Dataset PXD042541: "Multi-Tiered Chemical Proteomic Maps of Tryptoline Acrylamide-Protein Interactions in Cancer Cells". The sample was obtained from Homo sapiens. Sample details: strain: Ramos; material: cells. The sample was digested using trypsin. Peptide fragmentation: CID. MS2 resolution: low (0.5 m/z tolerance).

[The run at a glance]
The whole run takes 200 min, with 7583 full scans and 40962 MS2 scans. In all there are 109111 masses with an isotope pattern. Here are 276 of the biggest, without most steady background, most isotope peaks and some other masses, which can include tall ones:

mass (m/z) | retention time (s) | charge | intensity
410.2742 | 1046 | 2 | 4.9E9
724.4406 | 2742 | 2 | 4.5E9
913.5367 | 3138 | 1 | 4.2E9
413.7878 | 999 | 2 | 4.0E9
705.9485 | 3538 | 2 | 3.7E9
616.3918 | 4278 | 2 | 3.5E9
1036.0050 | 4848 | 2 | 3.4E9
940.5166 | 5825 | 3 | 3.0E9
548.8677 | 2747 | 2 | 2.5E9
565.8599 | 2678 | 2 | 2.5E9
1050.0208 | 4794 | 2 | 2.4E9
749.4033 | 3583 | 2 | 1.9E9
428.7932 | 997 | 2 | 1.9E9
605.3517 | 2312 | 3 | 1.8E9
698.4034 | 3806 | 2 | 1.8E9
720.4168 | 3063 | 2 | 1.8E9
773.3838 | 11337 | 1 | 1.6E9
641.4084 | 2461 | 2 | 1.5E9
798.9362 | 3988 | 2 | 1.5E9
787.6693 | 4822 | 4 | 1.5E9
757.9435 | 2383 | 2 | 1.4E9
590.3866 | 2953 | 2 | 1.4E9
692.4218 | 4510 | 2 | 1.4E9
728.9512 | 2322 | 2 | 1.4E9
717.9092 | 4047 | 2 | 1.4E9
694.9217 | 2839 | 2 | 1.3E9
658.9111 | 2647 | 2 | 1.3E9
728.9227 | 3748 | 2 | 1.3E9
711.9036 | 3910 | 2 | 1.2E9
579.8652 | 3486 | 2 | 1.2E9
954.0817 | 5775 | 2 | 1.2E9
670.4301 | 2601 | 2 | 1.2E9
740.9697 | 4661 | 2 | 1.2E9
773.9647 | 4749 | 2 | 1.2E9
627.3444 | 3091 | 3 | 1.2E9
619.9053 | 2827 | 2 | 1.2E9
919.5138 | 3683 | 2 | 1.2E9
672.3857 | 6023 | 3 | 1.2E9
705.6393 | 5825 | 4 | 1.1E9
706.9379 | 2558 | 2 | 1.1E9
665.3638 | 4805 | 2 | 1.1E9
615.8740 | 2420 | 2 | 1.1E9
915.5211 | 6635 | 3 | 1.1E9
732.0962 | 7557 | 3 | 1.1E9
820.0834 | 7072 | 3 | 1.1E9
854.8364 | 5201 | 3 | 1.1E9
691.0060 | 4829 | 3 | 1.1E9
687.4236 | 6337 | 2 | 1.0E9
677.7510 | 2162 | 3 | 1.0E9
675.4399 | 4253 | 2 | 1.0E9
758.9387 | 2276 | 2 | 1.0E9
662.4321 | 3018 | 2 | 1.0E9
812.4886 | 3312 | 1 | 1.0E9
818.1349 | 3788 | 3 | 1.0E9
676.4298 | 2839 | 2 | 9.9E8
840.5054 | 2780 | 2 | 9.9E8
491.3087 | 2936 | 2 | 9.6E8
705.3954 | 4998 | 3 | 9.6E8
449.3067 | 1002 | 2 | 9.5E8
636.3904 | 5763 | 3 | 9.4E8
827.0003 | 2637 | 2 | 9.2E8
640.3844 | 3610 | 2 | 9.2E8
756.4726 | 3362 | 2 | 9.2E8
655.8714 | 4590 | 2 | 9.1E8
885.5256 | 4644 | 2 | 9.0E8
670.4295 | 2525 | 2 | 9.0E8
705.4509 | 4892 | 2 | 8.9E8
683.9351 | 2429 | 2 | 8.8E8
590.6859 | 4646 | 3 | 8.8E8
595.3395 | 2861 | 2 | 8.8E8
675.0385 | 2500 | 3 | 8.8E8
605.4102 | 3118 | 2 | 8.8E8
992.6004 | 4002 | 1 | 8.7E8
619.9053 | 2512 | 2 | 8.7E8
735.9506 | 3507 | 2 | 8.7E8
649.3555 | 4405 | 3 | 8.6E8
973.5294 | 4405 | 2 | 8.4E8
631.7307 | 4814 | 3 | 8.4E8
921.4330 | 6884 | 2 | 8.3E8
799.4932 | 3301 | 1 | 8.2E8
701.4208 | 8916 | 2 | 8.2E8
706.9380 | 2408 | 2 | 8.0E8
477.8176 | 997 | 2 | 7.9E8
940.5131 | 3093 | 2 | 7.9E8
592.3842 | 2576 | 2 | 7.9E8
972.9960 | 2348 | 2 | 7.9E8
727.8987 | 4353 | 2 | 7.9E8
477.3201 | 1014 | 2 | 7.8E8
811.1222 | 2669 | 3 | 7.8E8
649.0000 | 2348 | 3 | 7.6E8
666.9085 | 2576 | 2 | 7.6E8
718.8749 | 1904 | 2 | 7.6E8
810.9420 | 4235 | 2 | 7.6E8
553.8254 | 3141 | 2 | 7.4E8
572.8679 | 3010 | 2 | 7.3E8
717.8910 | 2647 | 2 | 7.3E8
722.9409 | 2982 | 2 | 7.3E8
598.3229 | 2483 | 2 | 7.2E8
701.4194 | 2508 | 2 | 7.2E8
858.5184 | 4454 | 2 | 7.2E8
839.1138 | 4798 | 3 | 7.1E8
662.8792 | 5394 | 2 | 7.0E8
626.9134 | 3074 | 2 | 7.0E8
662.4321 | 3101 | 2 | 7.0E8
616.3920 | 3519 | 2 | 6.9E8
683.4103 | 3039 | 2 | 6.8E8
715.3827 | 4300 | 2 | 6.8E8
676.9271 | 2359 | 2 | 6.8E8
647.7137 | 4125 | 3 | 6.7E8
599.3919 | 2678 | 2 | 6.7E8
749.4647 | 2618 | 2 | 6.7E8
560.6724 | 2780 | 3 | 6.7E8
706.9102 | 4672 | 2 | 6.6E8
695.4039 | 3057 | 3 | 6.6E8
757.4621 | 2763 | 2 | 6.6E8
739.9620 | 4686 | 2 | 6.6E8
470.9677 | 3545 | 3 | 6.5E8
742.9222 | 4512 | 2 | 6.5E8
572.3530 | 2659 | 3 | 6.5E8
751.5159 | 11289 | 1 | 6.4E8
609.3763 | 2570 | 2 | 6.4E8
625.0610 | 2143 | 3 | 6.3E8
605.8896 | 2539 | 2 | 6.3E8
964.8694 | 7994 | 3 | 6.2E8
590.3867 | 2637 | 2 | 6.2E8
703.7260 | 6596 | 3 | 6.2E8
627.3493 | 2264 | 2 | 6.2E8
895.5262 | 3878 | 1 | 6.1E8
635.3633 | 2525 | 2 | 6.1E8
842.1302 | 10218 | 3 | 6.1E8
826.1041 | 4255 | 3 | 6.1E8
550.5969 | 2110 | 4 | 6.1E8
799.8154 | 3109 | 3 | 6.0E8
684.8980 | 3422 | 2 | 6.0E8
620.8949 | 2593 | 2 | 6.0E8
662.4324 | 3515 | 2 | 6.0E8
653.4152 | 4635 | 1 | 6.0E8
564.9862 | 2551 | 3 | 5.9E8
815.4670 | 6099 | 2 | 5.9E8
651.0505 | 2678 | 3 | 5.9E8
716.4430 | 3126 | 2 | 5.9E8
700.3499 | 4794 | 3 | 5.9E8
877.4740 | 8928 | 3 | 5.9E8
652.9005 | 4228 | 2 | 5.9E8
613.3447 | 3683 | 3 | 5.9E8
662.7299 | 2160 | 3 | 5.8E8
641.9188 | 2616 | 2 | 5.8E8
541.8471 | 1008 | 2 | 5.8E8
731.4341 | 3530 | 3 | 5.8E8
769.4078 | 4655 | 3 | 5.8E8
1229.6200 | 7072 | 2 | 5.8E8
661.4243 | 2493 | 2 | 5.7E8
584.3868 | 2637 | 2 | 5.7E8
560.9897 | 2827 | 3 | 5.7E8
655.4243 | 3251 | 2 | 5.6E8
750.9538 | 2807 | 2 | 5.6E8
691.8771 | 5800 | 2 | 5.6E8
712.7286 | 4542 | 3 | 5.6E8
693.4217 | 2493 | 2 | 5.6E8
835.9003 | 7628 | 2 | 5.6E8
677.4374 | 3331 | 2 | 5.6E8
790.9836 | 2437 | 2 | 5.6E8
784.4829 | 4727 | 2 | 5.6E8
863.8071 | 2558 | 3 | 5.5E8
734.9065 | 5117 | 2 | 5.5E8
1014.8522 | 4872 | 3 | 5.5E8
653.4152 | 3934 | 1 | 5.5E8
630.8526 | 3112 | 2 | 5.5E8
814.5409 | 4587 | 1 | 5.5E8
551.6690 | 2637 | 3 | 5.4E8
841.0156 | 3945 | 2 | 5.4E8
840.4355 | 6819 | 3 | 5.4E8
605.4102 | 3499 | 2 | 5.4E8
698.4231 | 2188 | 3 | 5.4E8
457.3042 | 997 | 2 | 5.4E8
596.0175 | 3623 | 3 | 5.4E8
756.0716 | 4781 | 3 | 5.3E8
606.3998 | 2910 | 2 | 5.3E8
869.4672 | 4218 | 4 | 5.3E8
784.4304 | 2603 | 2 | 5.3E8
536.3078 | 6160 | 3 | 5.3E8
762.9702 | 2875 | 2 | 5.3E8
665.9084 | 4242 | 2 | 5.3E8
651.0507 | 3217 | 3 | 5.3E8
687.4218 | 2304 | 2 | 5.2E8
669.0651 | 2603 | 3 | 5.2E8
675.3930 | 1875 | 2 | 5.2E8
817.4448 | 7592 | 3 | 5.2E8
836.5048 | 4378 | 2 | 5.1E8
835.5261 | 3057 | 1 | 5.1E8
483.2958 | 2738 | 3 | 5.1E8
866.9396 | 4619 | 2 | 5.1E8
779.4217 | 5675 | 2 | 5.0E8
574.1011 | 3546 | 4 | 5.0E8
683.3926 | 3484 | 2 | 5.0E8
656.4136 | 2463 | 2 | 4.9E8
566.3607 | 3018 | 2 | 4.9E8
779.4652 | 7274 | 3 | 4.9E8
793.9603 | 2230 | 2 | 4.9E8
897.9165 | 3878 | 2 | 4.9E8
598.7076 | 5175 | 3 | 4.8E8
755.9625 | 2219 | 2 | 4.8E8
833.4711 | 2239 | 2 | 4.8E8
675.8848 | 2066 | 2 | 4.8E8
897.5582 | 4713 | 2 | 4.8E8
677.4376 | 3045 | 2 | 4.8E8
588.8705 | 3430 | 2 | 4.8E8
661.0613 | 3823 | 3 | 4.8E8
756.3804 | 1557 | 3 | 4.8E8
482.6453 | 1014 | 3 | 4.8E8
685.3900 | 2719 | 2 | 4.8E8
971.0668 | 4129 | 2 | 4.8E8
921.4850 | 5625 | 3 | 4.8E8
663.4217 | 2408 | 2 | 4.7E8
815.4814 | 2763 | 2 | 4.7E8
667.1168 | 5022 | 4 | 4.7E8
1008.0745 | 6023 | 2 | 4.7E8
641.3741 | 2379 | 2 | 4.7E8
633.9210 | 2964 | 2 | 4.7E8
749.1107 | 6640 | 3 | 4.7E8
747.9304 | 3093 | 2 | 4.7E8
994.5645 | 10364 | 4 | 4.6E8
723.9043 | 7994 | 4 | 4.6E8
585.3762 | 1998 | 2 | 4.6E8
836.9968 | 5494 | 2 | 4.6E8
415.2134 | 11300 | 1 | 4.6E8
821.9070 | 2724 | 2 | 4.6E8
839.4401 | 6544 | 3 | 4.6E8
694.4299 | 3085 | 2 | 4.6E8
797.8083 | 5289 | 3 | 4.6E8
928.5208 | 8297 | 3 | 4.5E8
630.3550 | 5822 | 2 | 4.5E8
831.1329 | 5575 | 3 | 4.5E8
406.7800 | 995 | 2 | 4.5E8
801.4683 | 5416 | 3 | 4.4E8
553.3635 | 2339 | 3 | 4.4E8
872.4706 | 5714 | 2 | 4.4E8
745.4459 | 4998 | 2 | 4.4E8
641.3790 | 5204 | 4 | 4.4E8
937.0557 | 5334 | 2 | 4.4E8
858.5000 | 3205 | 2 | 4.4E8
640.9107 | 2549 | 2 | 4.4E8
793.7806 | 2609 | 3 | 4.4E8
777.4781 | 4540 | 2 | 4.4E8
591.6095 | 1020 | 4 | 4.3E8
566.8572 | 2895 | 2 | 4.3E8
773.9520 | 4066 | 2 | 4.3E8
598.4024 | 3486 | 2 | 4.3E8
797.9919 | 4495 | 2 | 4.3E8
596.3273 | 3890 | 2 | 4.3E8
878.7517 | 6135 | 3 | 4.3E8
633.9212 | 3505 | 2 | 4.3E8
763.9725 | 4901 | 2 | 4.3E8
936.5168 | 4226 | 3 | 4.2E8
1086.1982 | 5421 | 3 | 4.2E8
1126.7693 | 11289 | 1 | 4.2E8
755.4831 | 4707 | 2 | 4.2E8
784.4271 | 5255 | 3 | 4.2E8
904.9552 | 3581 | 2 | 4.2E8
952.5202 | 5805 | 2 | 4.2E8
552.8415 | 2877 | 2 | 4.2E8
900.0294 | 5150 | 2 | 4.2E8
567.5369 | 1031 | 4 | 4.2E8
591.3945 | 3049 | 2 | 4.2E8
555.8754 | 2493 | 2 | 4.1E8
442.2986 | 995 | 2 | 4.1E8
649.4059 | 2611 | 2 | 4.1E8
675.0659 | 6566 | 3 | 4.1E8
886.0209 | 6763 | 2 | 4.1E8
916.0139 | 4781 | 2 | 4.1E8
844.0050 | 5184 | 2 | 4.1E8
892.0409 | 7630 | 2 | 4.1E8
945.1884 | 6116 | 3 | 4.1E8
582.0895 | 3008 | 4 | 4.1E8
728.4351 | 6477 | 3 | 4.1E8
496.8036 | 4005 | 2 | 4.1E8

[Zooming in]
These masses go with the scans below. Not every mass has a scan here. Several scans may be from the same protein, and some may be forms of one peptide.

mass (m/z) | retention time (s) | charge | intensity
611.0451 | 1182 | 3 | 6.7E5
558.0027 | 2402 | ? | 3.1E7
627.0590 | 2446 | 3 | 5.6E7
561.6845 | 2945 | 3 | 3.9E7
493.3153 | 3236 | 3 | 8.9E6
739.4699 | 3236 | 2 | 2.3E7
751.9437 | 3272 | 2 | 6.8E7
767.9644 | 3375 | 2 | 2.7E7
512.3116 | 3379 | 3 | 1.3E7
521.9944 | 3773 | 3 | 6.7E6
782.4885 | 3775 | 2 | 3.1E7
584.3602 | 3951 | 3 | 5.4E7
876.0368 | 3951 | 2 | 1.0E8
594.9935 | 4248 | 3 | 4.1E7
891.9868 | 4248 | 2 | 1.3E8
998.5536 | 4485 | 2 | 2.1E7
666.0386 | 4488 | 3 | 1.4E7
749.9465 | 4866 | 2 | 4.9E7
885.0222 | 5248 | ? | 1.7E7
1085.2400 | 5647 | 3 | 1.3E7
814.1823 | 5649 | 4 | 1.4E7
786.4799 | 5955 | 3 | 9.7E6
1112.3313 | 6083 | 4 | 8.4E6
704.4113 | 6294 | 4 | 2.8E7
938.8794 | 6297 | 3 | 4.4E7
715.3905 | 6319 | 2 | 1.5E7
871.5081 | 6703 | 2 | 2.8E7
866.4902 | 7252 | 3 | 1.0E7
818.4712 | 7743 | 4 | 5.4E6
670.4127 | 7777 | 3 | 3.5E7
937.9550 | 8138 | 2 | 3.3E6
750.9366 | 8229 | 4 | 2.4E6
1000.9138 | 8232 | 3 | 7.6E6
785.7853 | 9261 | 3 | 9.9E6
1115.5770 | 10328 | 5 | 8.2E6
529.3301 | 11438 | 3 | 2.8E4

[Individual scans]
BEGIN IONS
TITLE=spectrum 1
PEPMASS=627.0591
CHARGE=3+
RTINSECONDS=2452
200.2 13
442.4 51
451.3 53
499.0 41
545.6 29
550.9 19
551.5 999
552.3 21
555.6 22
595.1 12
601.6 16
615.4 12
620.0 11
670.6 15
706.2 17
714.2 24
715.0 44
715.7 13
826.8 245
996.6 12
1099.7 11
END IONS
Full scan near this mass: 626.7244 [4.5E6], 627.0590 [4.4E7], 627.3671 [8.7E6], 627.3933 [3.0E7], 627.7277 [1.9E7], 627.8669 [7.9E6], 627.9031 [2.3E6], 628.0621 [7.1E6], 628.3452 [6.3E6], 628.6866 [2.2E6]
Suggested sequence: NIPQSTEILK(+304.21)K(+304.21)
Certainty: 99%
Close rivals: nothing close
Protein: Proteasome assembly chaperone 1 (PSMG1, O95456)
Peak identities: 451.3: y1+ | 551.5: y9+++ | 555.6: y4++ | 714.2: y7++ | 715.0: b10++ | 826.8: y9++

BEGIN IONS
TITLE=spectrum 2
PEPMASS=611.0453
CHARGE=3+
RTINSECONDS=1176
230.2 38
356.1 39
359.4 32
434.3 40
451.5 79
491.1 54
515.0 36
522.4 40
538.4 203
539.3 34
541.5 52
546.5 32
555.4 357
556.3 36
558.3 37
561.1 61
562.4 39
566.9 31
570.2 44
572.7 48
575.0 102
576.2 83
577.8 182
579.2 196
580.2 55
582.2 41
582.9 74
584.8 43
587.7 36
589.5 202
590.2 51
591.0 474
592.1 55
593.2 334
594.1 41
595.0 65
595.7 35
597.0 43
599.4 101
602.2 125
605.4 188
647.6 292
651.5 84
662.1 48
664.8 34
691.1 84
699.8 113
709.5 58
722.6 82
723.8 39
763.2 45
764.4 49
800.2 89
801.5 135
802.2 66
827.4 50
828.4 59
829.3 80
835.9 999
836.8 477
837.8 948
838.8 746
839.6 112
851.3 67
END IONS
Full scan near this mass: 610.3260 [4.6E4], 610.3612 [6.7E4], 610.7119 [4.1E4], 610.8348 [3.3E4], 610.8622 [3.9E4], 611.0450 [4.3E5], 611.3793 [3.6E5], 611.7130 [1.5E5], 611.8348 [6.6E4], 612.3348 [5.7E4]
Suggested sequence: (+304.21)-EK(+304.21)NEAISK(+304.21)
Certainty: 98%
Close rivals: nothing close
Protein: HAUS augmin-like complex subunit 6 (HAUS6, Q7Z4H7)
Peak identities: 451.5: y1+ | 538.4: y2+ | 539.3: y2+ isotope | 555.4: b4++ | 591.0: b5++ | 605.4: prec-H2O+++ | 647.6: b6++ | 651.5: y3+ | 691.1: b7++ | 699.8: y7++ | 722.6: y4+

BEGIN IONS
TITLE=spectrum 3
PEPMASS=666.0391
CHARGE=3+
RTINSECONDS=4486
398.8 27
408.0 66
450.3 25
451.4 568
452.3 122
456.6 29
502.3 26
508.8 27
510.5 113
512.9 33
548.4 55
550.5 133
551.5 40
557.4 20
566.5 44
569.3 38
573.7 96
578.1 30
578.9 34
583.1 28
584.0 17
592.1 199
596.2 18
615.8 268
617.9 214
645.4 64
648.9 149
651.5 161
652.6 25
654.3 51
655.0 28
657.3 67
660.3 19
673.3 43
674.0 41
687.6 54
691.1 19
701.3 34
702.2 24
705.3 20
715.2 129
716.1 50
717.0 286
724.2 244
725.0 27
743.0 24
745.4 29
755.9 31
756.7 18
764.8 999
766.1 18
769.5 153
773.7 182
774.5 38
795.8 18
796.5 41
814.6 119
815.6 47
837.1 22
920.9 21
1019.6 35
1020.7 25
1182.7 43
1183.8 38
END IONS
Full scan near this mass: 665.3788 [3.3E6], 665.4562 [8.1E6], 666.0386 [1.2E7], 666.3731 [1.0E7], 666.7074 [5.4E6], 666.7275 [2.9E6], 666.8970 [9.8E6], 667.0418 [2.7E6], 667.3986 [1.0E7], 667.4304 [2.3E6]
Suggested sequence: (+304.21)-ITDVDNGYYTVK(+304.21)
Certainty: 90%
Close rivals: nothing close
Protein: Zinc finger CCCH-type with G patch domain-containing protein (ZGPAT, Q8N5A5)
Peak identities: 451.4: y1+ | 452.3: y1+ isotope | 510.5: b7++ | 550.5: y2+ | 551.5: y2+ isotope | 592.1: b8++ | 651.5: y3+ | 652.6: y3+ isotope | 715.2: b10-H2O++ | 724.2: b10++ | 764.8: b11-H2O++ | 773.7: b11++ | 814.6: y4+ | 815.6: y4+ isotope | 1019.6: b7+ | 1020.7: b7+ isotope | 1182.7: b8+ | 1183.8: b8+ isotope

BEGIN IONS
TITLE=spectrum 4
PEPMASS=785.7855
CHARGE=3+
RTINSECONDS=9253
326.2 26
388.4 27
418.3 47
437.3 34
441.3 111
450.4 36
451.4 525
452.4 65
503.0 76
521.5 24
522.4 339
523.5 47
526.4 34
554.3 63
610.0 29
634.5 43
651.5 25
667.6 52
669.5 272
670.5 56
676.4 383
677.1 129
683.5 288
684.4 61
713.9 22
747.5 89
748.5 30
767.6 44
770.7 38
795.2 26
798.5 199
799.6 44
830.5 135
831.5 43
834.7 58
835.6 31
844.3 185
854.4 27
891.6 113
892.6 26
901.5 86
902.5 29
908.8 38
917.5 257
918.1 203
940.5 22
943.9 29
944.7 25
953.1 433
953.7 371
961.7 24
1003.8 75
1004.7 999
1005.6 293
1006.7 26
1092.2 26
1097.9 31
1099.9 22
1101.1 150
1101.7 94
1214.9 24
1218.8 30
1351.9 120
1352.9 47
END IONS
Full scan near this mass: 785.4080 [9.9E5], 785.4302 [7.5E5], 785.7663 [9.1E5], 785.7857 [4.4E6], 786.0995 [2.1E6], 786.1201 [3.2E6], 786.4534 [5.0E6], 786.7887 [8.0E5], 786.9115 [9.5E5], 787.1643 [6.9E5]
Suggested sequence: (+304.21)-LSEISGIPLDDIEFAK(+304.21)
Certainty: 99%
Close rivals: nothing close
Protein: Ubiquitin carboxyl-terminal hydrolase 47 (USP47, Q96K76)
Peak identities: 418.3: b1+ | 451.4: y1+ | 452.4: y1+ isotope | 522.4: y2+ | 523.5: y2+ isotope | 634.5: b3+ | 651.5: y3-H2O+ | 669.5: y3+ | 670.5: y3+ isotope | 676.4: y9++ | 747.5: b4+ | 748.5: b4+ isotope | 798.5: y4+ | 799.6: y4+ isotope | 844.3: b13++ | 891.6: b6+ | 892.6: b6+ isotope | 953.1: b15++ | 1004.7: b7+ | 1005.6: b7+ isotope | 1101.7: b8+ | 1214.9: b9+ | 1351.9: y9+ | 1352.9: y9+ isotope

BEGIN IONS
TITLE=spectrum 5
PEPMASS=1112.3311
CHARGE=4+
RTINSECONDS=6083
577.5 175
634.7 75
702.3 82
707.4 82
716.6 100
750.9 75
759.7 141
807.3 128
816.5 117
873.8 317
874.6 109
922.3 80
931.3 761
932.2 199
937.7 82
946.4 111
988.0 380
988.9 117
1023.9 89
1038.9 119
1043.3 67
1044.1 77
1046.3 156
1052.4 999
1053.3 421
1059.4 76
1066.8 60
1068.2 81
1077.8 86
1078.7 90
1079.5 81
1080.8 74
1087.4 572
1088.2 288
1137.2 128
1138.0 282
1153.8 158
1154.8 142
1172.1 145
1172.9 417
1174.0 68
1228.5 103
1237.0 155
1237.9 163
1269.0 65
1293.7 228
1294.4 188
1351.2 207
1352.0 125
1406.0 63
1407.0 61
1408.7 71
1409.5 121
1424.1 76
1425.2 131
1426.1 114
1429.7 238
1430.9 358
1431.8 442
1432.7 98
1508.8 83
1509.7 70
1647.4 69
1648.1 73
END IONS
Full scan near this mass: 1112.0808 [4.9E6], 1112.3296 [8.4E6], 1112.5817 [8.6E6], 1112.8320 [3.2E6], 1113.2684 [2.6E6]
Suggested sequence: (+304.21)-K(+304.21)ISENSYSLDDLEIGPGQ(+0.98)LSSSTFDSEK(+304.21)NESR
Certainty: 35%
Close rivals: (+304.21)-K(+304.21)ISENSYSLDDLEIGPGQLSSSTFDSEK(+304.21)N(+0.98)ESR (confidence 20%); (+304.21)-K(+304.21)ISEN(+0.98)SYSLDDLEIGPGQLSSSTFDSEK(+304.21)NESR (confidence 15%); (+304.21)-K(+304.21)ISENSYSLDDLEIGPGQLSSSTFDSEK(+304.21)NESR with an M+1 precursor (confidence 10%)
Protein: LIM domain and actin-binding protein 1 (LIMA1, Q9UHB6)
Peak identities (best match): 577.5: y7++ | 759.7: b8++ | 873.8: b10++ | 931.3: b11++ | 937.7: b3+ or y5+ | 988.0: b12++ | 1052.4: b13++ | 1078.7: y17-H2O++ | 1087.4: y17++ | 1137.2: b15++ | 1153.8: y7+ | 1154.8: y7+ isotope | 1172.9: y19++ | 1237.0: y20++ | 1293.7: y21++ | 1351.2: y22++ | 1408.7: y23++ | 1430.9: b7+ | 1508.8: y25++ | 1647.4: b25++

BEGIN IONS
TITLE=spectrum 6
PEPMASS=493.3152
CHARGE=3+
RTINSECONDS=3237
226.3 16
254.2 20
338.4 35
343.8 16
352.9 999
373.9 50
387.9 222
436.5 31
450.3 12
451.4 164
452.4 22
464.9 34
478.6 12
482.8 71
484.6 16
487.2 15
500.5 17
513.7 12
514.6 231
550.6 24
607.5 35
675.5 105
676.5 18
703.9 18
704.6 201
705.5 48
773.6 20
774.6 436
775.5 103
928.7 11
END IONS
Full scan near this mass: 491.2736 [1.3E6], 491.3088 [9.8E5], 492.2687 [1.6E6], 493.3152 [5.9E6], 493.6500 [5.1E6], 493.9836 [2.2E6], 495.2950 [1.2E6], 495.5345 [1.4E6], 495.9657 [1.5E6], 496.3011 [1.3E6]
Suggested sequence: (+304.21)-IQEVPGVK(+304.21)
Certainty: 99%
Close rivals: nothing close
Protein: Glutathione S-transferase C-terminal domain-containing protein (GSTCD, Q8NEC7)
Peak identities: 338.4: b3++ | 352.9: y4++ | 387.9: b4++ | 436.5: b5++ | 451.4: y1+ | 452.4: y1+ isotope | 464.9: b6++ | 514.6: b7++ | 550.6: y2+ | 607.5: y3+ | 675.5: b3+ | 676.5: b3+ isotope | 704.6: y4+ | 705.5: y4+ isotope | 774.6: b4+ | 775.5: b4+ isotope | 928.7: b6+

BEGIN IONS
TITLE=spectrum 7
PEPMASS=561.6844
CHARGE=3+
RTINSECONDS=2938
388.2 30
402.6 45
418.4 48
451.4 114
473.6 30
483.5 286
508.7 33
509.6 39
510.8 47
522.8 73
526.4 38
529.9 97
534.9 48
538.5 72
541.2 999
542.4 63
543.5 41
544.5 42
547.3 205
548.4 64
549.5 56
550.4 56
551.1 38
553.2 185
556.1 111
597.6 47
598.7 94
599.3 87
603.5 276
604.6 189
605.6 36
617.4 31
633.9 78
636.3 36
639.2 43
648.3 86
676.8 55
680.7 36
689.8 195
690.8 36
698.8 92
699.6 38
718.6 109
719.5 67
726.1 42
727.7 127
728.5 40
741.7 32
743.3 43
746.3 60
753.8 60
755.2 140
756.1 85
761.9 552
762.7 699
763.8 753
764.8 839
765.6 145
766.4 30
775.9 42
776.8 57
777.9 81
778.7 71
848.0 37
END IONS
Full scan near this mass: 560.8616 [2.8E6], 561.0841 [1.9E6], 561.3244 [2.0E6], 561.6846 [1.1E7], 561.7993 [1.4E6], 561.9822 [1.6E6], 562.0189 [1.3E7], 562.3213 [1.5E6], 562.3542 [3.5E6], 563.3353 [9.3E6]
Suggested sequence: (+304.21)-IK(+304.21)DDLTTIR
Certainty: 95%
Close rivals: nothing close
Protein: HAUS augmin-like complex subunit 6 (HAUS6, Q7Z4H7)
Peak identities: 418.4: b1+ | 483.5: b3++ | 541.2: b4++ | 556.1: prec-H2O+++ | 603.5: y5+ | 648.3: b6++ | 698.8: b7++ | 718.6: y6+ | 719.5: y6+ isotope | 755.2: b8++

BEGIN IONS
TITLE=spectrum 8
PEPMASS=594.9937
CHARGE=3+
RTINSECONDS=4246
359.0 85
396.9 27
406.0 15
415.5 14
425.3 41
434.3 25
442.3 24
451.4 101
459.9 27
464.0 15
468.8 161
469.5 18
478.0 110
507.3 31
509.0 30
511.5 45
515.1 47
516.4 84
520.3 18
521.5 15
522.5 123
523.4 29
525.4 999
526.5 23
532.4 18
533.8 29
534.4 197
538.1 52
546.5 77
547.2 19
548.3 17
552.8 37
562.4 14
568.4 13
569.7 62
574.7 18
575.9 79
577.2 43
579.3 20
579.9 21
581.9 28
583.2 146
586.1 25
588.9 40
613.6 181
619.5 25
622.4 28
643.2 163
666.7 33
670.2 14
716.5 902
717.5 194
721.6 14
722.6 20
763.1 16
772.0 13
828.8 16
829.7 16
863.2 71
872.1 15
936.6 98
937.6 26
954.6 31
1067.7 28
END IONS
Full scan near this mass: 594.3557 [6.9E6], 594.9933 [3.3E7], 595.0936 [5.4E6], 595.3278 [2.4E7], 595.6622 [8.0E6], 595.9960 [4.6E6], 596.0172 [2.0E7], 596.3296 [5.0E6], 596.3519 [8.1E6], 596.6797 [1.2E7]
Suggested sequence: (+304.21)-TSESTGSLPSPFLR
Certainty: 99%
Close rivals: nothing close
Protein: Proteasome assembly chaperone 1 (PSMG1, O95456)
Peak identities: 359.0: y6++ | 468.8: b7-H2O++ | 478.0: b7++ | 525.4: b8-H2O++ | 534.4: b8++ | 538.1: y10++ | 583.2: b9++ | 619.5: y5+ | 622.4: b3+ | 716.5: y6+ | 717.5: y6+ isotope | 936.6: b7-H2O+ | 937.6: b7-H2O+ isotope | 954.6: b7+ | 1067.7: b8+

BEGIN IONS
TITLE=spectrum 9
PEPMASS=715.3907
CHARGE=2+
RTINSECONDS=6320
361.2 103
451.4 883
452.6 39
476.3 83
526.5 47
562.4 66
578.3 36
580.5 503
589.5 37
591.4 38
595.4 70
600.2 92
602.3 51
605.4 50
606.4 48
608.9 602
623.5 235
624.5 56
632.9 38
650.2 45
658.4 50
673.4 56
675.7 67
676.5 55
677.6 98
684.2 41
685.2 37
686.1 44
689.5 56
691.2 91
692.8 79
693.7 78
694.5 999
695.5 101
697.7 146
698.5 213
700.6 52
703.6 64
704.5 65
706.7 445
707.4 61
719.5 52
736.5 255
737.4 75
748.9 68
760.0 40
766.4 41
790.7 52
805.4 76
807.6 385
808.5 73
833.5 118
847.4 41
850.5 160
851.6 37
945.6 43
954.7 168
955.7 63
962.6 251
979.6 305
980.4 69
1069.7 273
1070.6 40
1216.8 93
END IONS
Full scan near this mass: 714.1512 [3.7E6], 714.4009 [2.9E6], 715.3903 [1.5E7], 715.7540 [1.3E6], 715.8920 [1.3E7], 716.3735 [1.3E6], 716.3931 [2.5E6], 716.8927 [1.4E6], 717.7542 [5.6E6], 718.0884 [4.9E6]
Suggested sequence: NVFDFLNEK(+304.21)
Certainty: 99%
Close rivals: nothing close
Protein: Zinc finger CCCH-type with G patch domain-containing protein (ZGPAT, Q8N5A5)
Peak identities: 361.2: b3+ | 451.4: y1+ | 452.6: y1+ isotope | 476.3: b4+ | 562.4: y2-H2O+ | 580.5: y2+ | 595.4: a5+ | 605.4: b5-H2O+ | 608.9: y7++ | 623.5: b5+ | 624.5: b5+ isotope | 658.4: y8++ | 677.6: y3-NH3+ | 694.5: y3+ | 695.5: y3+ isotope | 706.7: prec-H2O++ | 719.5: b6-NH3+ | 736.5: b6+ | 737.4: b6+ isotope | 807.6: y4+ | 808.5: y4+ isotope | 833.5: b7-NH3+ | 850.5: b7+ | 851.6: b7+ isotope | 954.7: y5+ | 955.7: y5+ isotope | 962.6: b8-NH3+ | 979.6: b8+ | 980.4: b8+ isotope | 1069.7: y6+ | 1070.6: y6+ isotope | 1216.8: y7+

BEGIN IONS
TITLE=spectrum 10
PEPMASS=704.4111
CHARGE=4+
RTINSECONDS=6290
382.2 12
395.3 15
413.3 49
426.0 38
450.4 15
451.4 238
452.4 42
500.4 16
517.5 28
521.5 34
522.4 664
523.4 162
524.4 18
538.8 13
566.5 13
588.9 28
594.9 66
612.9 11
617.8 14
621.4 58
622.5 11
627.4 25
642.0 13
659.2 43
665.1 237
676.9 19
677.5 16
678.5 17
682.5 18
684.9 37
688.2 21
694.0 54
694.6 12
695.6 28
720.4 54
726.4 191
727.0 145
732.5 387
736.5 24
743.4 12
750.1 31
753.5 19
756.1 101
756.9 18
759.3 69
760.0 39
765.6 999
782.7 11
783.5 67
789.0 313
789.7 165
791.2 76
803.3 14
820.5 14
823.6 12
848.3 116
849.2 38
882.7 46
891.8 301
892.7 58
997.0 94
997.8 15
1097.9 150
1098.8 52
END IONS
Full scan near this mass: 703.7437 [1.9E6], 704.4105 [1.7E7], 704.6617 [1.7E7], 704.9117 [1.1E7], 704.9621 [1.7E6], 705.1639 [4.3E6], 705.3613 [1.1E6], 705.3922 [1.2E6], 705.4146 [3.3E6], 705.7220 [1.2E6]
Suggested sequence: (+304.21)-K(+304.21)IPEFEVENSPLSDVAK(+304.21)
Certainty: 99%
Close rivals: nothing close
Protein: HAUS augmin-like complex subunit 6 (HAUS6, Q7Z4H7)
Peak identities: 426.0: b2++ | 451.4: y1+ | 452.4: y1+ isotope | 517.5: y7++ | 522.4: y2+ | 523.4: y2+ isotope | 621.4: y3+ | 622.5: y3+ isotope | 726.4: b7++ | 736.5: y4+ | 791.2: b8++ | 848.3: b9++ | 891.8: b10++ | 997.0: b12++ | 1097.9: b14++

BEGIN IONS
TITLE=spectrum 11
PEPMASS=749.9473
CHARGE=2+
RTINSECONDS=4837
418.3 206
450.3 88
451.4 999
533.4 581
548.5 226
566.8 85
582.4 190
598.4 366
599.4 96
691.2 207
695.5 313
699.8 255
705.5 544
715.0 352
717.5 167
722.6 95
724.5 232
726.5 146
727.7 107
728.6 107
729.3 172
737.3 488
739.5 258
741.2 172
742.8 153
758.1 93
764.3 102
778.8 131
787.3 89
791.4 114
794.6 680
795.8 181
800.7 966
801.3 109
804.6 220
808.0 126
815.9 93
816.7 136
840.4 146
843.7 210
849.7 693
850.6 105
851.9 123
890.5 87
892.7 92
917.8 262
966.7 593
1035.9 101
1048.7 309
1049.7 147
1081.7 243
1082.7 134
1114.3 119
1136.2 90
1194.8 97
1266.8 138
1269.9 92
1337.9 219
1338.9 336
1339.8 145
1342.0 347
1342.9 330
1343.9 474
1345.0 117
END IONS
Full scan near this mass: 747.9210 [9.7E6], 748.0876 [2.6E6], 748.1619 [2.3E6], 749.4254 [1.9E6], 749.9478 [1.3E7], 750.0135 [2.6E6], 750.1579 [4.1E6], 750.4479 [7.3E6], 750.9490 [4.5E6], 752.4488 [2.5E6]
Suggested sequence: (+304.21)-LDGDVLMK(+304.21)
Certainty: 99%
Close rivals: nothing close
Protein: Protein LLP homolog (LLPH, Q9BRT6)
Peak identities: 418.3: b1+ | 451.4: y1+ | 533.4: b2+ | 582.4: y2+ | 695.5: y3+ | 705.5: b4+ | 741.2: prec-H2O++ | 794.6: y4+ | 804.6: b5+ | 917.8: b6+ | 966.7: y6+ | 1048.7: b7+ | 1049.7: b7+ isotope | 1081.7: y7+ | 1082.7: y7+ isotope

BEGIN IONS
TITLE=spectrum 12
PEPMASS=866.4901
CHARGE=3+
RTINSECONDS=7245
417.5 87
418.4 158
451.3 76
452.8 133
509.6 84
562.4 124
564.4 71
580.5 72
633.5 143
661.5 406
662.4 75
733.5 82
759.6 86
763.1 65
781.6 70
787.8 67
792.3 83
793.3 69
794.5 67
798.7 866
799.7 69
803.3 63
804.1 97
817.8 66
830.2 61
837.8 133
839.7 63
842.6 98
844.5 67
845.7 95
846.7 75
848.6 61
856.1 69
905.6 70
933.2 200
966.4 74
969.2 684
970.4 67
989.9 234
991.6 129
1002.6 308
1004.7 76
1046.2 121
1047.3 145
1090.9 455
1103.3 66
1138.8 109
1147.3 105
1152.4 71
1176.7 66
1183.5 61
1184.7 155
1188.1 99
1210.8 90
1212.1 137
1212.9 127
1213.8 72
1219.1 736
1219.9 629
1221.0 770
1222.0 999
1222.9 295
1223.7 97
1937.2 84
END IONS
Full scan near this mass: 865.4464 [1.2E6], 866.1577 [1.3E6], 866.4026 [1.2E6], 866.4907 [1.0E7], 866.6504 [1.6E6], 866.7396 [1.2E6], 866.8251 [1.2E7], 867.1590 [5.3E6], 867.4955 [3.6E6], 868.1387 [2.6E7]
Suggested sequence: (+304.21)-LSGVPEDATK(+304.21)EEILNAFR
Certainty: 99%
Close rivals: nothing close
Protein: RNA-binding protein 6 (RBM6, P78332)
Peak identities: 418.4: b1+ | 562.4: b3+ | 633.5: a4+ | 661.5: b4+ | 662.4: b4+ isotope | 733.5: y6+ | 763.1: y10++ | 798.7: y11++ | 804.1: b10++ | 844.5: y7-H2O+ | 856.1: y12++ | 933.2: b12++ | 969.2: y14++ | 989.9: b13++ | 991.6: y8+ | 1002.6: b7+ | 1046.2: b14++ | 1047.3: y16++ | 1090.9: y17++ | 1103.3: b15++ | 1138.8: b16++ | 1212.1: b17++ | 1937.2: y14+

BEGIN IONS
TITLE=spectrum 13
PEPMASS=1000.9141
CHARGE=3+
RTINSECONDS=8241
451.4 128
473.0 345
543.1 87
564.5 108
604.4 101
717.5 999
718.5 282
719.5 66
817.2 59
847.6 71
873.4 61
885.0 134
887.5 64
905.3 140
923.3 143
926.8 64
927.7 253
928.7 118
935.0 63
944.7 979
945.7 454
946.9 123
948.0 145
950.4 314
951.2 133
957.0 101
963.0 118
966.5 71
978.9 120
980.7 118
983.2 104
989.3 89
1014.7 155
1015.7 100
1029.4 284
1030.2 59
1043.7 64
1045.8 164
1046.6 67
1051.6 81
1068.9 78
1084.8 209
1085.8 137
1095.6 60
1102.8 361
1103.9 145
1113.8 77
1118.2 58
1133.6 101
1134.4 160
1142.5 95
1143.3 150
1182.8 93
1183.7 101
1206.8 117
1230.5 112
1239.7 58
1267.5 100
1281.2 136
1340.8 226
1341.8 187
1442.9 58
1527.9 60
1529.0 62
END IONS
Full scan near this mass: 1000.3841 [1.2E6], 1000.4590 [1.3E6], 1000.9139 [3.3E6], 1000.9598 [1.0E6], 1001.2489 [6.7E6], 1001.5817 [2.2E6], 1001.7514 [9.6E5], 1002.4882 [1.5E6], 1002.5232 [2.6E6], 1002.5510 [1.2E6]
Suggested sequence: (+304.21)-GELIPISPSTEVGGSGIGTPPSVLK(+304.21)
Certainty: 99%
Close rivals: nothing close
Protein: Myb-related protein B (MYBL2, P10244)
Peak identities: 451.4: y1+ | 473.0: y6++ | 564.5: y2+ | 604.4: b3+ | 717.5: b4+ | 718.5: b4+ isotope | 847.6: y5+ | 926.8: y6-H2O+ | 927.7: b6+ | 928.7: b6+ isotope | 944.7: y6+ | 950.4: b17++ | 978.9: b18++ | 1014.7: b7+ | 1015.7: b7+ isotope | 1029.4: b19++ | 1045.8: y7+ | 1046.6: y7+ isotope | 1068.9: b20-H2O++ | 1084.8: y8-H2O+ | 1102.8: y8+ | 1103.9: y8+ isotope | 1527.9: b12+ | 1529.0: b12+ isotope

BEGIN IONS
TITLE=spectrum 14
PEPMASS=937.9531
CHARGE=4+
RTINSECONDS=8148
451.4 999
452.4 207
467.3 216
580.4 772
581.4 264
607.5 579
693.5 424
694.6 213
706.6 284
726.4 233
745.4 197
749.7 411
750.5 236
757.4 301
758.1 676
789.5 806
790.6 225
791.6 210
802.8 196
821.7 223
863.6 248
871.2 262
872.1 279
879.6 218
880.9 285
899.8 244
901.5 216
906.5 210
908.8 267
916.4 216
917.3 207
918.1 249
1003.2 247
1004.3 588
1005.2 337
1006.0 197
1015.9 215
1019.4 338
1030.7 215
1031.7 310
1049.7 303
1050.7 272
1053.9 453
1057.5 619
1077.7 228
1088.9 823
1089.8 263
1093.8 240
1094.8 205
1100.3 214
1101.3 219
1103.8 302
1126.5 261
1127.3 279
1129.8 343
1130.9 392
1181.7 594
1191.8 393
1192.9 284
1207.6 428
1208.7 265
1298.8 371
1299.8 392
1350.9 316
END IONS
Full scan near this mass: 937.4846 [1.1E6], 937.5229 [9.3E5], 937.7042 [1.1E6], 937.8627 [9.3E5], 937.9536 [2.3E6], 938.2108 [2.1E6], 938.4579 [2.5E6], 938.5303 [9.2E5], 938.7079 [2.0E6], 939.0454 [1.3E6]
Suggested sequence: (+304.21)-SNPSVFLC(+57.02)QC(+57.02)SC(+57.02)YVAEDQQYQWLEK(+304.21) with an M+1 precursor
Certainty: 65%
Close rivals: (+304.21)-SNPSVFLC(+57.02)QC(+57.02)SC(+57.02)YVAEDQQ(+0.98)YQWLEK(+304.21) (confidence 5%); (+304.21)-SNPSVFLC(+57.02)QC(+57.02)SC(+57.02)YVAEDQQYQ(+0.98)WLEK(+304.21) (confidence 5%); (+304.21)-SNPSVFLC(+57.02)QC(+57.02)SC(+57.02)YVAEDQ(+0.98)QYQWLEK(+304.21) (confidence 5%)
Protein: Proteasome assembly chaperone 1 (PSMG1, O95456)
Peak identities (best match): 451.4: y1+ | 452.4: y1+ isotope | 580.4: y2+ | 581.4: y2+ isotope | 693.5: y3+ | 694.6: y3+ isotope | 789.5: b5+ | 790.6: b5+ isotope | 879.6: y4+ | 1004.3: b14++ | 1030.7: b15-H2O++ | 1049.7: b7+ | 1126.5: y15++ | 1298.8: y7+

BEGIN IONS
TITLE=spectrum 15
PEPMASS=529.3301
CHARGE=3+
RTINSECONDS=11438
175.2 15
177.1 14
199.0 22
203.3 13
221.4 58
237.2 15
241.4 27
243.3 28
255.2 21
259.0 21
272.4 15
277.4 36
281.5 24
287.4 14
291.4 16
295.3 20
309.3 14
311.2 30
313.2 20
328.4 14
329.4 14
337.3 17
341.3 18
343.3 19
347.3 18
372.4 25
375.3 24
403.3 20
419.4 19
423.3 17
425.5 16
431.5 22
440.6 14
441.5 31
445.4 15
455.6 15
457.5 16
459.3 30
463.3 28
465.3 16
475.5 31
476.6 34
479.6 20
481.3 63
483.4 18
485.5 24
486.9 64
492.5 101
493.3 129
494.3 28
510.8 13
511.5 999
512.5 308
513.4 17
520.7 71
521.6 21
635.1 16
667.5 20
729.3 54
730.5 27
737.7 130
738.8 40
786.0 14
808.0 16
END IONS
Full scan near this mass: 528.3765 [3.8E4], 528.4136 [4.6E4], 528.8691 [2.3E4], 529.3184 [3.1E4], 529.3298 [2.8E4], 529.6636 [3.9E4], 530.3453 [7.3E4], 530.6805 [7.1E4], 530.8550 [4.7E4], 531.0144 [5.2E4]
Suggested sequence: none found

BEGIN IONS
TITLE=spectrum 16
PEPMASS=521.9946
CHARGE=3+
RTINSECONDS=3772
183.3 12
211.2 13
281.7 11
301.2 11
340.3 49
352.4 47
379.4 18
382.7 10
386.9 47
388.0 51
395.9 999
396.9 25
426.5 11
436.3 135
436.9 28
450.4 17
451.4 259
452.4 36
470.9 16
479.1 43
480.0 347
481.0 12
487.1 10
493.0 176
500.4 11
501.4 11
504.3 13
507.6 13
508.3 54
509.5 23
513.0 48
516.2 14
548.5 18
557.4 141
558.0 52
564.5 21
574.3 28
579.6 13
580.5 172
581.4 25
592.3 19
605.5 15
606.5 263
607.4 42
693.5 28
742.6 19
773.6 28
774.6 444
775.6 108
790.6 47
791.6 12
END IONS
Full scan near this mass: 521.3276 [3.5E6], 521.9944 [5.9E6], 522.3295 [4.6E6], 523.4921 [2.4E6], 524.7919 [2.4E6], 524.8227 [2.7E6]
Suggested sequence: (+304.21)-TSIPAPLEK(+304.21)
Certainty: 99%
Close rivals: nothing close
Protein: RNA-binding protein 6 (RBM6, P78332)
Peak identities: 352.4: b4++ | 386.9: y4-H2O++ | 388.0: b5++ | 395.9: y4++ | 436.3: b6++ | 451.4: y1+ | 452.4: y1+ isotope | 480.0: y6++ | 493.0: b7++ | 557.4: b8++ | 580.5: y2+ | 581.4: y2+ isotope | 606.5: b3+ | 607.4: b3+ isotope | 693.5: y3+ | 774.6: b5+ | 775.6: b5+ isotope | 790.6: y4+ | 791.6: y4+ isotope

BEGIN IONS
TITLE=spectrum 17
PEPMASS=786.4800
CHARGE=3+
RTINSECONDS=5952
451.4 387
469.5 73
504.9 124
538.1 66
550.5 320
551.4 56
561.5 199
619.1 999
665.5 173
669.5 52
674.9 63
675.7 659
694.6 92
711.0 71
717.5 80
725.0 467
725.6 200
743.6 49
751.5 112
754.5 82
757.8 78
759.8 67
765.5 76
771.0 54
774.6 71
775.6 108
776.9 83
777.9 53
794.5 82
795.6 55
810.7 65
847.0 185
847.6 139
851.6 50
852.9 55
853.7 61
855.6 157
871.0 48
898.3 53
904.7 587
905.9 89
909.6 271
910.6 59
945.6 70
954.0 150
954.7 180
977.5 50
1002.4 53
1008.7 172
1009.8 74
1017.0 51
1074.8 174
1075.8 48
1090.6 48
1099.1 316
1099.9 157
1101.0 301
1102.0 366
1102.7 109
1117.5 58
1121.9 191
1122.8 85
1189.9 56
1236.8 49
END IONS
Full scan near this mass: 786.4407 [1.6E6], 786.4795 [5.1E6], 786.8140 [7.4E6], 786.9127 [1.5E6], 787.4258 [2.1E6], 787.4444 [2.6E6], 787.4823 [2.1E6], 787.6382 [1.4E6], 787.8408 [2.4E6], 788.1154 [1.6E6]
Suggested sequence: (+304.21)-K(+304.21)SLALDIVDEDVK(+304.21)
Certainty: 99%
Close rivals: nothing close
Protein: Myb-related protein B (MYBL2, P10244)
Peak identities: 451.4: y1+ | 469.5: b3++ | 504.9: y6++ or b4++ | 550.5: y2+ | 551.4: y2+ isotope | 561.5: y7++ or b5++ | 619.1: y8++ or b6++ | 665.5: y3+ | 675.7: b7++ or y9++ | 711.0: y10++ | 725.0: b8++ | 794.5: y4+ | 847.0: b10++ | 904.7: b11++ | 909.6: y5+ | 910.6: y5+ isotope | 954.0: b12++ | 1008.7: b4+ or y6+ | 1121.9: b5+ | 1122.8: b5+ isotope

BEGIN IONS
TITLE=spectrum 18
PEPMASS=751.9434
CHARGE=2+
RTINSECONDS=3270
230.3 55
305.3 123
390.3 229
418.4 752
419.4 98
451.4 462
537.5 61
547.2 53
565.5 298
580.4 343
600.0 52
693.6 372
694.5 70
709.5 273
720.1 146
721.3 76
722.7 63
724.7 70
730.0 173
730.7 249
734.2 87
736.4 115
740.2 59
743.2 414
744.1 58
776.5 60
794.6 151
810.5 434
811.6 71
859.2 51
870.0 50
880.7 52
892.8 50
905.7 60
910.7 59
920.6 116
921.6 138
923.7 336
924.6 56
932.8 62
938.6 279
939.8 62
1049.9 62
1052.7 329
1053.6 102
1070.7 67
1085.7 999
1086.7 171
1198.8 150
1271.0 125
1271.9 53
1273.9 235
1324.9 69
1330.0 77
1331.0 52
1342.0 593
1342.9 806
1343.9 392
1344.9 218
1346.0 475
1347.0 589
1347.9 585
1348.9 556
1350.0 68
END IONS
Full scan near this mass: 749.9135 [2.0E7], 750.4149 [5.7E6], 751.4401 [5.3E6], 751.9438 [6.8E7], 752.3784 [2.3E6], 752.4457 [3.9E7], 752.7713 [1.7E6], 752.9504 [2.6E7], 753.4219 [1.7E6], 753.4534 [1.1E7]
Suggested sequence: (+304.21)-LFQTEEK(+304.21)
Certainty: 95%
Close rivals: nothing close
Protein: Zinc finger CCCH-type with G patch domain-containing protein (ZGPAT, Q8N5A5) (or a close relative)
Peak identities: 390.3: a1+ | 418.4: b1+ | 419.4: b1+ isotope | 451.4: y1+ | 537.5: a2+ | 565.5: b2+ | 580.4: y2+ | 693.6: b3+ | 694.5: b3+ isotope | 709.5: y3+ | 743.2: prec-H2O++ | 776.5: b4-H2O+ | 794.6: b4+ | 810.5: y4+ | 811.6: y4+ isotope | 905.7: b5-H2O+ | 920.6: y5-H2O+ | 921.6: y5-NH3+ | 923.7: b5+ | 924.6: b5+ isotope | 938.6: y5+ | 939.8: y5+ isotope | 1052.7: b6+ | 1053.6: b6+ isotope | 1085.7: y6+ | 1086.7: y6+ isotope

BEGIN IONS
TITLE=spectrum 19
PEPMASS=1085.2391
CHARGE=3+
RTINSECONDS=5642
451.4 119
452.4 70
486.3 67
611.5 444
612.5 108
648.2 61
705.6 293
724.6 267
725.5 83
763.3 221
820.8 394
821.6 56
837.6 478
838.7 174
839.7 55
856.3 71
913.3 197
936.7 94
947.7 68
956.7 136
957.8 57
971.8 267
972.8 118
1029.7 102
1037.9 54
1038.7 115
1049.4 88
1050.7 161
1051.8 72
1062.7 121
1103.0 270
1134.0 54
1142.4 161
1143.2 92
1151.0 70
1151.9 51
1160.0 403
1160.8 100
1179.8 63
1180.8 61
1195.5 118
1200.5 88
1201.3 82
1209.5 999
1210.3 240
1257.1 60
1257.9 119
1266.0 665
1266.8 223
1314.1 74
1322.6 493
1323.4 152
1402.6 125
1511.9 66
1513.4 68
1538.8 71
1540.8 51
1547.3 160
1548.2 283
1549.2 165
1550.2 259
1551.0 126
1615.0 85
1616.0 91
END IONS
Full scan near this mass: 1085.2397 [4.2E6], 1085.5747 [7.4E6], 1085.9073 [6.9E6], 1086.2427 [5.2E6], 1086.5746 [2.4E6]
Suggested sequence: (+304.21)-FSK(+304.21)PPEDDDANSYENVLIC(+57.02)K(+304.21)
Certainty: 99%
Close rivals: nothing close
Protein: Linker for activation of T-cells family member 2 (LAT2, Q9GZY6)
Peak identities: 451.4: y1+ | 486.3: b3++ | 611.5: y2+ | 612.5: y2+ isotope | 648.2: b6++ | 705.6: b7++ | 724.6: y3+ | 725.5: y3+ isotope | 763.3: b8++ | 820.8: b9++ | 837.6: y4+ | 838.7: y4+ isotope | 856.3: b10++ | 913.3: b11++ | 936.7: y5+ | 947.7: b12-H2O++ | 956.7: b12++ | 971.8: b3+ or y14-H2O++ | 1050.7: y6+ | 1103.0: b14++ | 1142.4: y17++ | 1160.0: b15++ | 1179.8: y7+ | 1209.5: b16++ | 1266.0: b17++ | 1322.6: b18++ | 1402.6: b19++ | 1615.0: y11+ | 1616.0: y11+ isotope

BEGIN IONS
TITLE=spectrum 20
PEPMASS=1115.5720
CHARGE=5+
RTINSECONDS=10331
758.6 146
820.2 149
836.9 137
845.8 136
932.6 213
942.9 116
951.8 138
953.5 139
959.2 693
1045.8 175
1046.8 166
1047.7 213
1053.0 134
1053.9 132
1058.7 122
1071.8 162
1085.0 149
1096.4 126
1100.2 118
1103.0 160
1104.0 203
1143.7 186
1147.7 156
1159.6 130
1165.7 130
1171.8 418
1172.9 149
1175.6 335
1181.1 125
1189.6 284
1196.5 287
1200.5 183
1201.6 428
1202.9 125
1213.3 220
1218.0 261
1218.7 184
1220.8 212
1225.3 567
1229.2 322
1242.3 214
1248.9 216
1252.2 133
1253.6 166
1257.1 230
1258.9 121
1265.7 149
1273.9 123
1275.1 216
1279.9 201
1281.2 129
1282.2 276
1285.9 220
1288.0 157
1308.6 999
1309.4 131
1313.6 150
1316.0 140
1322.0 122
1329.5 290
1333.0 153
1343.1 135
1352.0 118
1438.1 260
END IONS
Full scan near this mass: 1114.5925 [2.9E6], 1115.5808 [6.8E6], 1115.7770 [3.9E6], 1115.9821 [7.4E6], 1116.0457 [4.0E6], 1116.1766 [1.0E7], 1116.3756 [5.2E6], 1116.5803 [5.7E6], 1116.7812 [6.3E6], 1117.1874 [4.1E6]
Suggested sequence: no peptide assigned

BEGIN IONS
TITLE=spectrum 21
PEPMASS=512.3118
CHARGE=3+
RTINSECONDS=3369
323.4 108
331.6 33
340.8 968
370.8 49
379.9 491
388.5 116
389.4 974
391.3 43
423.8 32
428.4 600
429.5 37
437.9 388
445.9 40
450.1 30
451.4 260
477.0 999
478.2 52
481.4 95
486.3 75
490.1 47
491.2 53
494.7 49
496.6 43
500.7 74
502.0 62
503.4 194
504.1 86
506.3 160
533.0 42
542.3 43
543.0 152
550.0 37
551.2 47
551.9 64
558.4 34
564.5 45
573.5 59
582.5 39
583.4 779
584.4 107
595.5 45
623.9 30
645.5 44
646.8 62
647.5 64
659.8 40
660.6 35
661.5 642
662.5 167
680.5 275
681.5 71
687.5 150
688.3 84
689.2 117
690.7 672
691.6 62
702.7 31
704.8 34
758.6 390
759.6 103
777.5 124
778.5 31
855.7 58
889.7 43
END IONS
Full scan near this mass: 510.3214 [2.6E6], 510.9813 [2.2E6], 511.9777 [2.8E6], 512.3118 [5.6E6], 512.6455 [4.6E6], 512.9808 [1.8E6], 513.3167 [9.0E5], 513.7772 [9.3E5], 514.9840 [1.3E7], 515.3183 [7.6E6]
Suggested sequence: (+304.21)-DYPPPPLK(+304.21)
Certainty: 99%
Close rivals: nothing close
Protein: RNA-binding protein 6 (RBM6, P78332)
Peak identities: 379.9: y4++ | 389.4: b4++ | 428.4: y5++ | 437.9: b5++ | 451.4: y1+ | 477.0: y6++ | 543.0: b7++ | 558.4: y7++ | 564.5: y2+ | 583.4: b2+ | 584.4: b2+ isotope | 661.5: y3+ | 662.5: y3+ isotope | 680.5: b3+ | 681.5: b3+ isotope | 758.6: y4+ | 759.6: y4+ isotope | 777.5: b4+ | 778.5: b4+ isotope

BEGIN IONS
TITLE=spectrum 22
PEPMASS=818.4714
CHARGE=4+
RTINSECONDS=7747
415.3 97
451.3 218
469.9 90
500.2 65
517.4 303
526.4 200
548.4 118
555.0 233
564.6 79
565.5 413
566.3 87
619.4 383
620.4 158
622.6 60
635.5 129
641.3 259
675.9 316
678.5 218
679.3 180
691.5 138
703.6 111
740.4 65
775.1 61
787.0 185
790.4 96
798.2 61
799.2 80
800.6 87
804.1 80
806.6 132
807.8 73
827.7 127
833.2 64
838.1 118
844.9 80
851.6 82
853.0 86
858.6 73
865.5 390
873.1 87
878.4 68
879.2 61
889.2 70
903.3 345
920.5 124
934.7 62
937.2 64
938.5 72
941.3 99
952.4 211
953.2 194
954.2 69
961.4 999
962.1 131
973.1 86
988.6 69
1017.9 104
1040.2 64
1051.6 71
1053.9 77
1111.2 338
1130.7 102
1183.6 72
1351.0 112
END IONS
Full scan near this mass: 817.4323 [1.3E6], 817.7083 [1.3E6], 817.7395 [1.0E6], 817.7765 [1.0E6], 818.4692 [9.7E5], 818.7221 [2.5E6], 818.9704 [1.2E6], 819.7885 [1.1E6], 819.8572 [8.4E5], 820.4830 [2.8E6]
Suggested sequence: (+304.21)-TTIAC(+57.02)SLGELPNLK(+304.21)EEDILNK(+304.21)
Certainty: 99%
Close rivals: nothing close
Protein: HAUS augmin-like complex subunit 6 (HAUS6, Q7Z4H7)
Peak identities: 451.3: y1+ | 548.4: y2-NH3+ | 555.0: b8++ | 565.5: y2+ | 566.3: y2+ isotope | 619.4: b9++ | 641.3: y11+++ | 675.9: b10++ | 678.5: y3+ | 691.5: b4+ | 799.2: y8++ | 838.1: b13++ | 851.6: b5+ | 920.5: b6-H2O+ | 938.5: b6+ | 961.4: y11++ | 1017.9: y12++ | 1051.6: b7+

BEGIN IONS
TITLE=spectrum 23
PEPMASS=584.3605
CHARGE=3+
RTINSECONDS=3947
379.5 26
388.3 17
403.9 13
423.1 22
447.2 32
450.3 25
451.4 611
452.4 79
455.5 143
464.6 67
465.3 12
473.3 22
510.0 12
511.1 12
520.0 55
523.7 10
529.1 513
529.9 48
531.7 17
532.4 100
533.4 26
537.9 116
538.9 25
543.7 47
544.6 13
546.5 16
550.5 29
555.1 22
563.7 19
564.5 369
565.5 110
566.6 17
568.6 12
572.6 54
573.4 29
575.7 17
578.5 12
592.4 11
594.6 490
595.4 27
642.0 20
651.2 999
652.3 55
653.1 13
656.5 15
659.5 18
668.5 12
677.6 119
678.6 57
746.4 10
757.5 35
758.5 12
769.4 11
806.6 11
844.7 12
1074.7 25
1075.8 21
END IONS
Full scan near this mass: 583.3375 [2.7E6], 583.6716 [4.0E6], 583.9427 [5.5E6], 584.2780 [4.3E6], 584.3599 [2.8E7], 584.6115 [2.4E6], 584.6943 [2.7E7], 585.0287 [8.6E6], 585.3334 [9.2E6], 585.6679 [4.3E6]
Suggested sequence: (+304.21)-NIPQSTEILK(+304.21)
Certainty: 99%
Close rivals: nothing close
Protein: Proteasome assembly chaperone 1 (PSMG1, O95456)
Peak identities: 451.4: y1+ | 452.4: y1+ isotope | 473.3: b6++ | 529.1: b7-H2O++ | 532.4: b2+ | 533.4: b2+ isotope | 537.9: b7++ | 564.5: y2+ | 565.5: y2+ isotope | 594.6: b8++ | 651.2: b9++ | 677.6: y3+ | 678.6: y3+ isotope | 757.5: b4+ | 758.5: b4+ isotope | 1074.7: b7+ | 1075.8: b7+ isotope

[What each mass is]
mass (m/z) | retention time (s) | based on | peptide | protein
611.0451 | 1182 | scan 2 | (+304.21)-EK(+304.21)NEAISK(+304.21) | HAUS6
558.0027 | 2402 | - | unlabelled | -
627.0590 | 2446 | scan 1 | NIPQSTEILK(+304.21)K(+304.21) | PSMG1
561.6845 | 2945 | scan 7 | (+304.21)-IK(+304.21)DDLTTIR | HAUS6
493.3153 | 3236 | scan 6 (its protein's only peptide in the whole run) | (+304.21)-IQEVPGVK(+304.21) | GSTCD (rests on one peptide)
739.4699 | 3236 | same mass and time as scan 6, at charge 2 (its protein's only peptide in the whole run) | (+304.21)-IQEVPGVK(+304.21) | GSTCD (rests on one peptide)
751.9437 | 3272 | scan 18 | (+304.21)-LFQTEEK(+304.21) | ZGPAT (or a close relative)
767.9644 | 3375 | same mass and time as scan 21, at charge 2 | (+304.21)-DYPPPPLK(+304.21) | RBM6
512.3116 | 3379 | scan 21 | (+304.21)-DYPPPPLK(+304.21) | RBM6
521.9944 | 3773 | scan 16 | (+304.21)-TSIPAPLEK(+304.21) | RBM6
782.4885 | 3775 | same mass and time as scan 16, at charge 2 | (+304.21)-TSIPAPLEK(+304.21) | RBM6
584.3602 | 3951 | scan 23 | (+304.21)-NIPQSTEILK(+304.21) | PSMG1
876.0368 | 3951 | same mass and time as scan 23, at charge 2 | (+304.21)-NIPQSTEILK(+304.21) | PSMG1
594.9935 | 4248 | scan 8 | (+304.21)-TSESTGSLPSPFLR | PSMG1
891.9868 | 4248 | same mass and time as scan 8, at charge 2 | (+304.21)-TSESTGSLPSPFLR | PSMG1
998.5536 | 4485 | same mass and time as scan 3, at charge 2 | (+304.21)-ITDVDNGYYTVK(+304.21) | ZGPAT
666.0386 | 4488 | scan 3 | (+304.21)-ITDVDNGYYTVK(+304.21) | ZGPAT
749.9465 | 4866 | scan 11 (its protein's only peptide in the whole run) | (+304.21)-LDGDVLMK(+304.21) | LLPH (rests on one peptide)
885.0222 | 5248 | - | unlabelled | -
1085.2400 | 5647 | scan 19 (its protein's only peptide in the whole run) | (+304.21)-FSK(+304.21)PPEDDDANSYENVLIC(+57.02)K(+304.21) | LAT2 (rests on one peptide)
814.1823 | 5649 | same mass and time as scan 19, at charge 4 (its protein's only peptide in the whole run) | (+304.21)-FSK(+304.21)PPEDDDANSYENVLIC(+57.02)K(+304.21) | LAT2 (rests on one peptide)
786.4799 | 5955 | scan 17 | (+304.21)-K(+304.21)SLALDIVDEDVK(+304.21) | MYBL2
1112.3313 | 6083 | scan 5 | (+304.21)-K(+304.21)ISENSYSLDDLEIGPGQ(+0.98)LSSSTFDSEK(+304.21)NESR (modification uncertain) | LIMA1
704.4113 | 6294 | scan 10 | (+304.21)-K(+304.21)IPEFEVENSPLSDVAK(+304.21) | HAUS6
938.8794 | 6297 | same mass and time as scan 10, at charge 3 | (+304.21)-K(+304.21)IPEFEVENSPLSDVAK(+304.21) | HAUS6
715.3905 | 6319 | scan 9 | NVFDFLNEK(+304.21) | ZGPAT
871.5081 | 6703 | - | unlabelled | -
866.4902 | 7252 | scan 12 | (+304.21)-LSGVPEDATK(+304.21)EEILNAFR | RBM6
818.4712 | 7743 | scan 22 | (+304.21)-TTIAC(+57.02)SLGELPNLK(+304.21)EEDILNK(+304.21) | HAUS6
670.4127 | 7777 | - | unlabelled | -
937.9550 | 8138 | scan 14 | (+304.21)-SNPSVFLC(+57.02)QC(+57.02)SC(+57.02)YVAEDQQYQWLEK(+304.21) with an M+1 precursor (modification uncertain) | PSMG1
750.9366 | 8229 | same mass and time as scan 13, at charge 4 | (+304.21)-GELIPISPSTEVGGSGIGTPPSVLK(+304.21) | MYBL2
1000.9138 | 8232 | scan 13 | (+304.21)-GELIPISPSTEVGGSGIGTPPSVLK(+304.21) | MYBL2
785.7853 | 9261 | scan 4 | (+304.21)-LSEISGIPLDDIEFAK(+304.21) | USP47
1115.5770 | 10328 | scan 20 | unlabelled | -
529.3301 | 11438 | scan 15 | unlabelled | -

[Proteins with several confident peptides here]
- Scans 1, 8, 14 and 23: 4 peptides of Proteasome assembly chaperone 1 (PSMG1, O95456). These scans cover residues 128-152, 177-190 and 265-275 of its 288 residues.
- Scans 2, 7, 10 and 22: 4 peptides of HAUS augmin-like complex subunit 6 (HAUS6, Q7Z4H7). These scans cover residues 358-366, 490-514 and 922-942 of its 955 residues.
- Scans 3, 9 and 18: 3 peptides of Zinc finger CCCH-type with G patch domain-containing protein (ZGPAT, Q8N5A5). These scans cover residues 238-249, 413-421 and 459-465 of its 531 residues. 1 of the peptides could also come from a close relative.
- Scans 12, 16 and 21: 3 peptides of RNA-binding protein 6 (RBM6, P78332). These scans cover residues 29-36, 460-477 and 581-589 of its 1123 residues.
- Scans 13 and 17: 2 peptides of Myb-related protein B (MYBL2, P10244). These scans cover residues 387-411 and 584-596 of its 700 residues.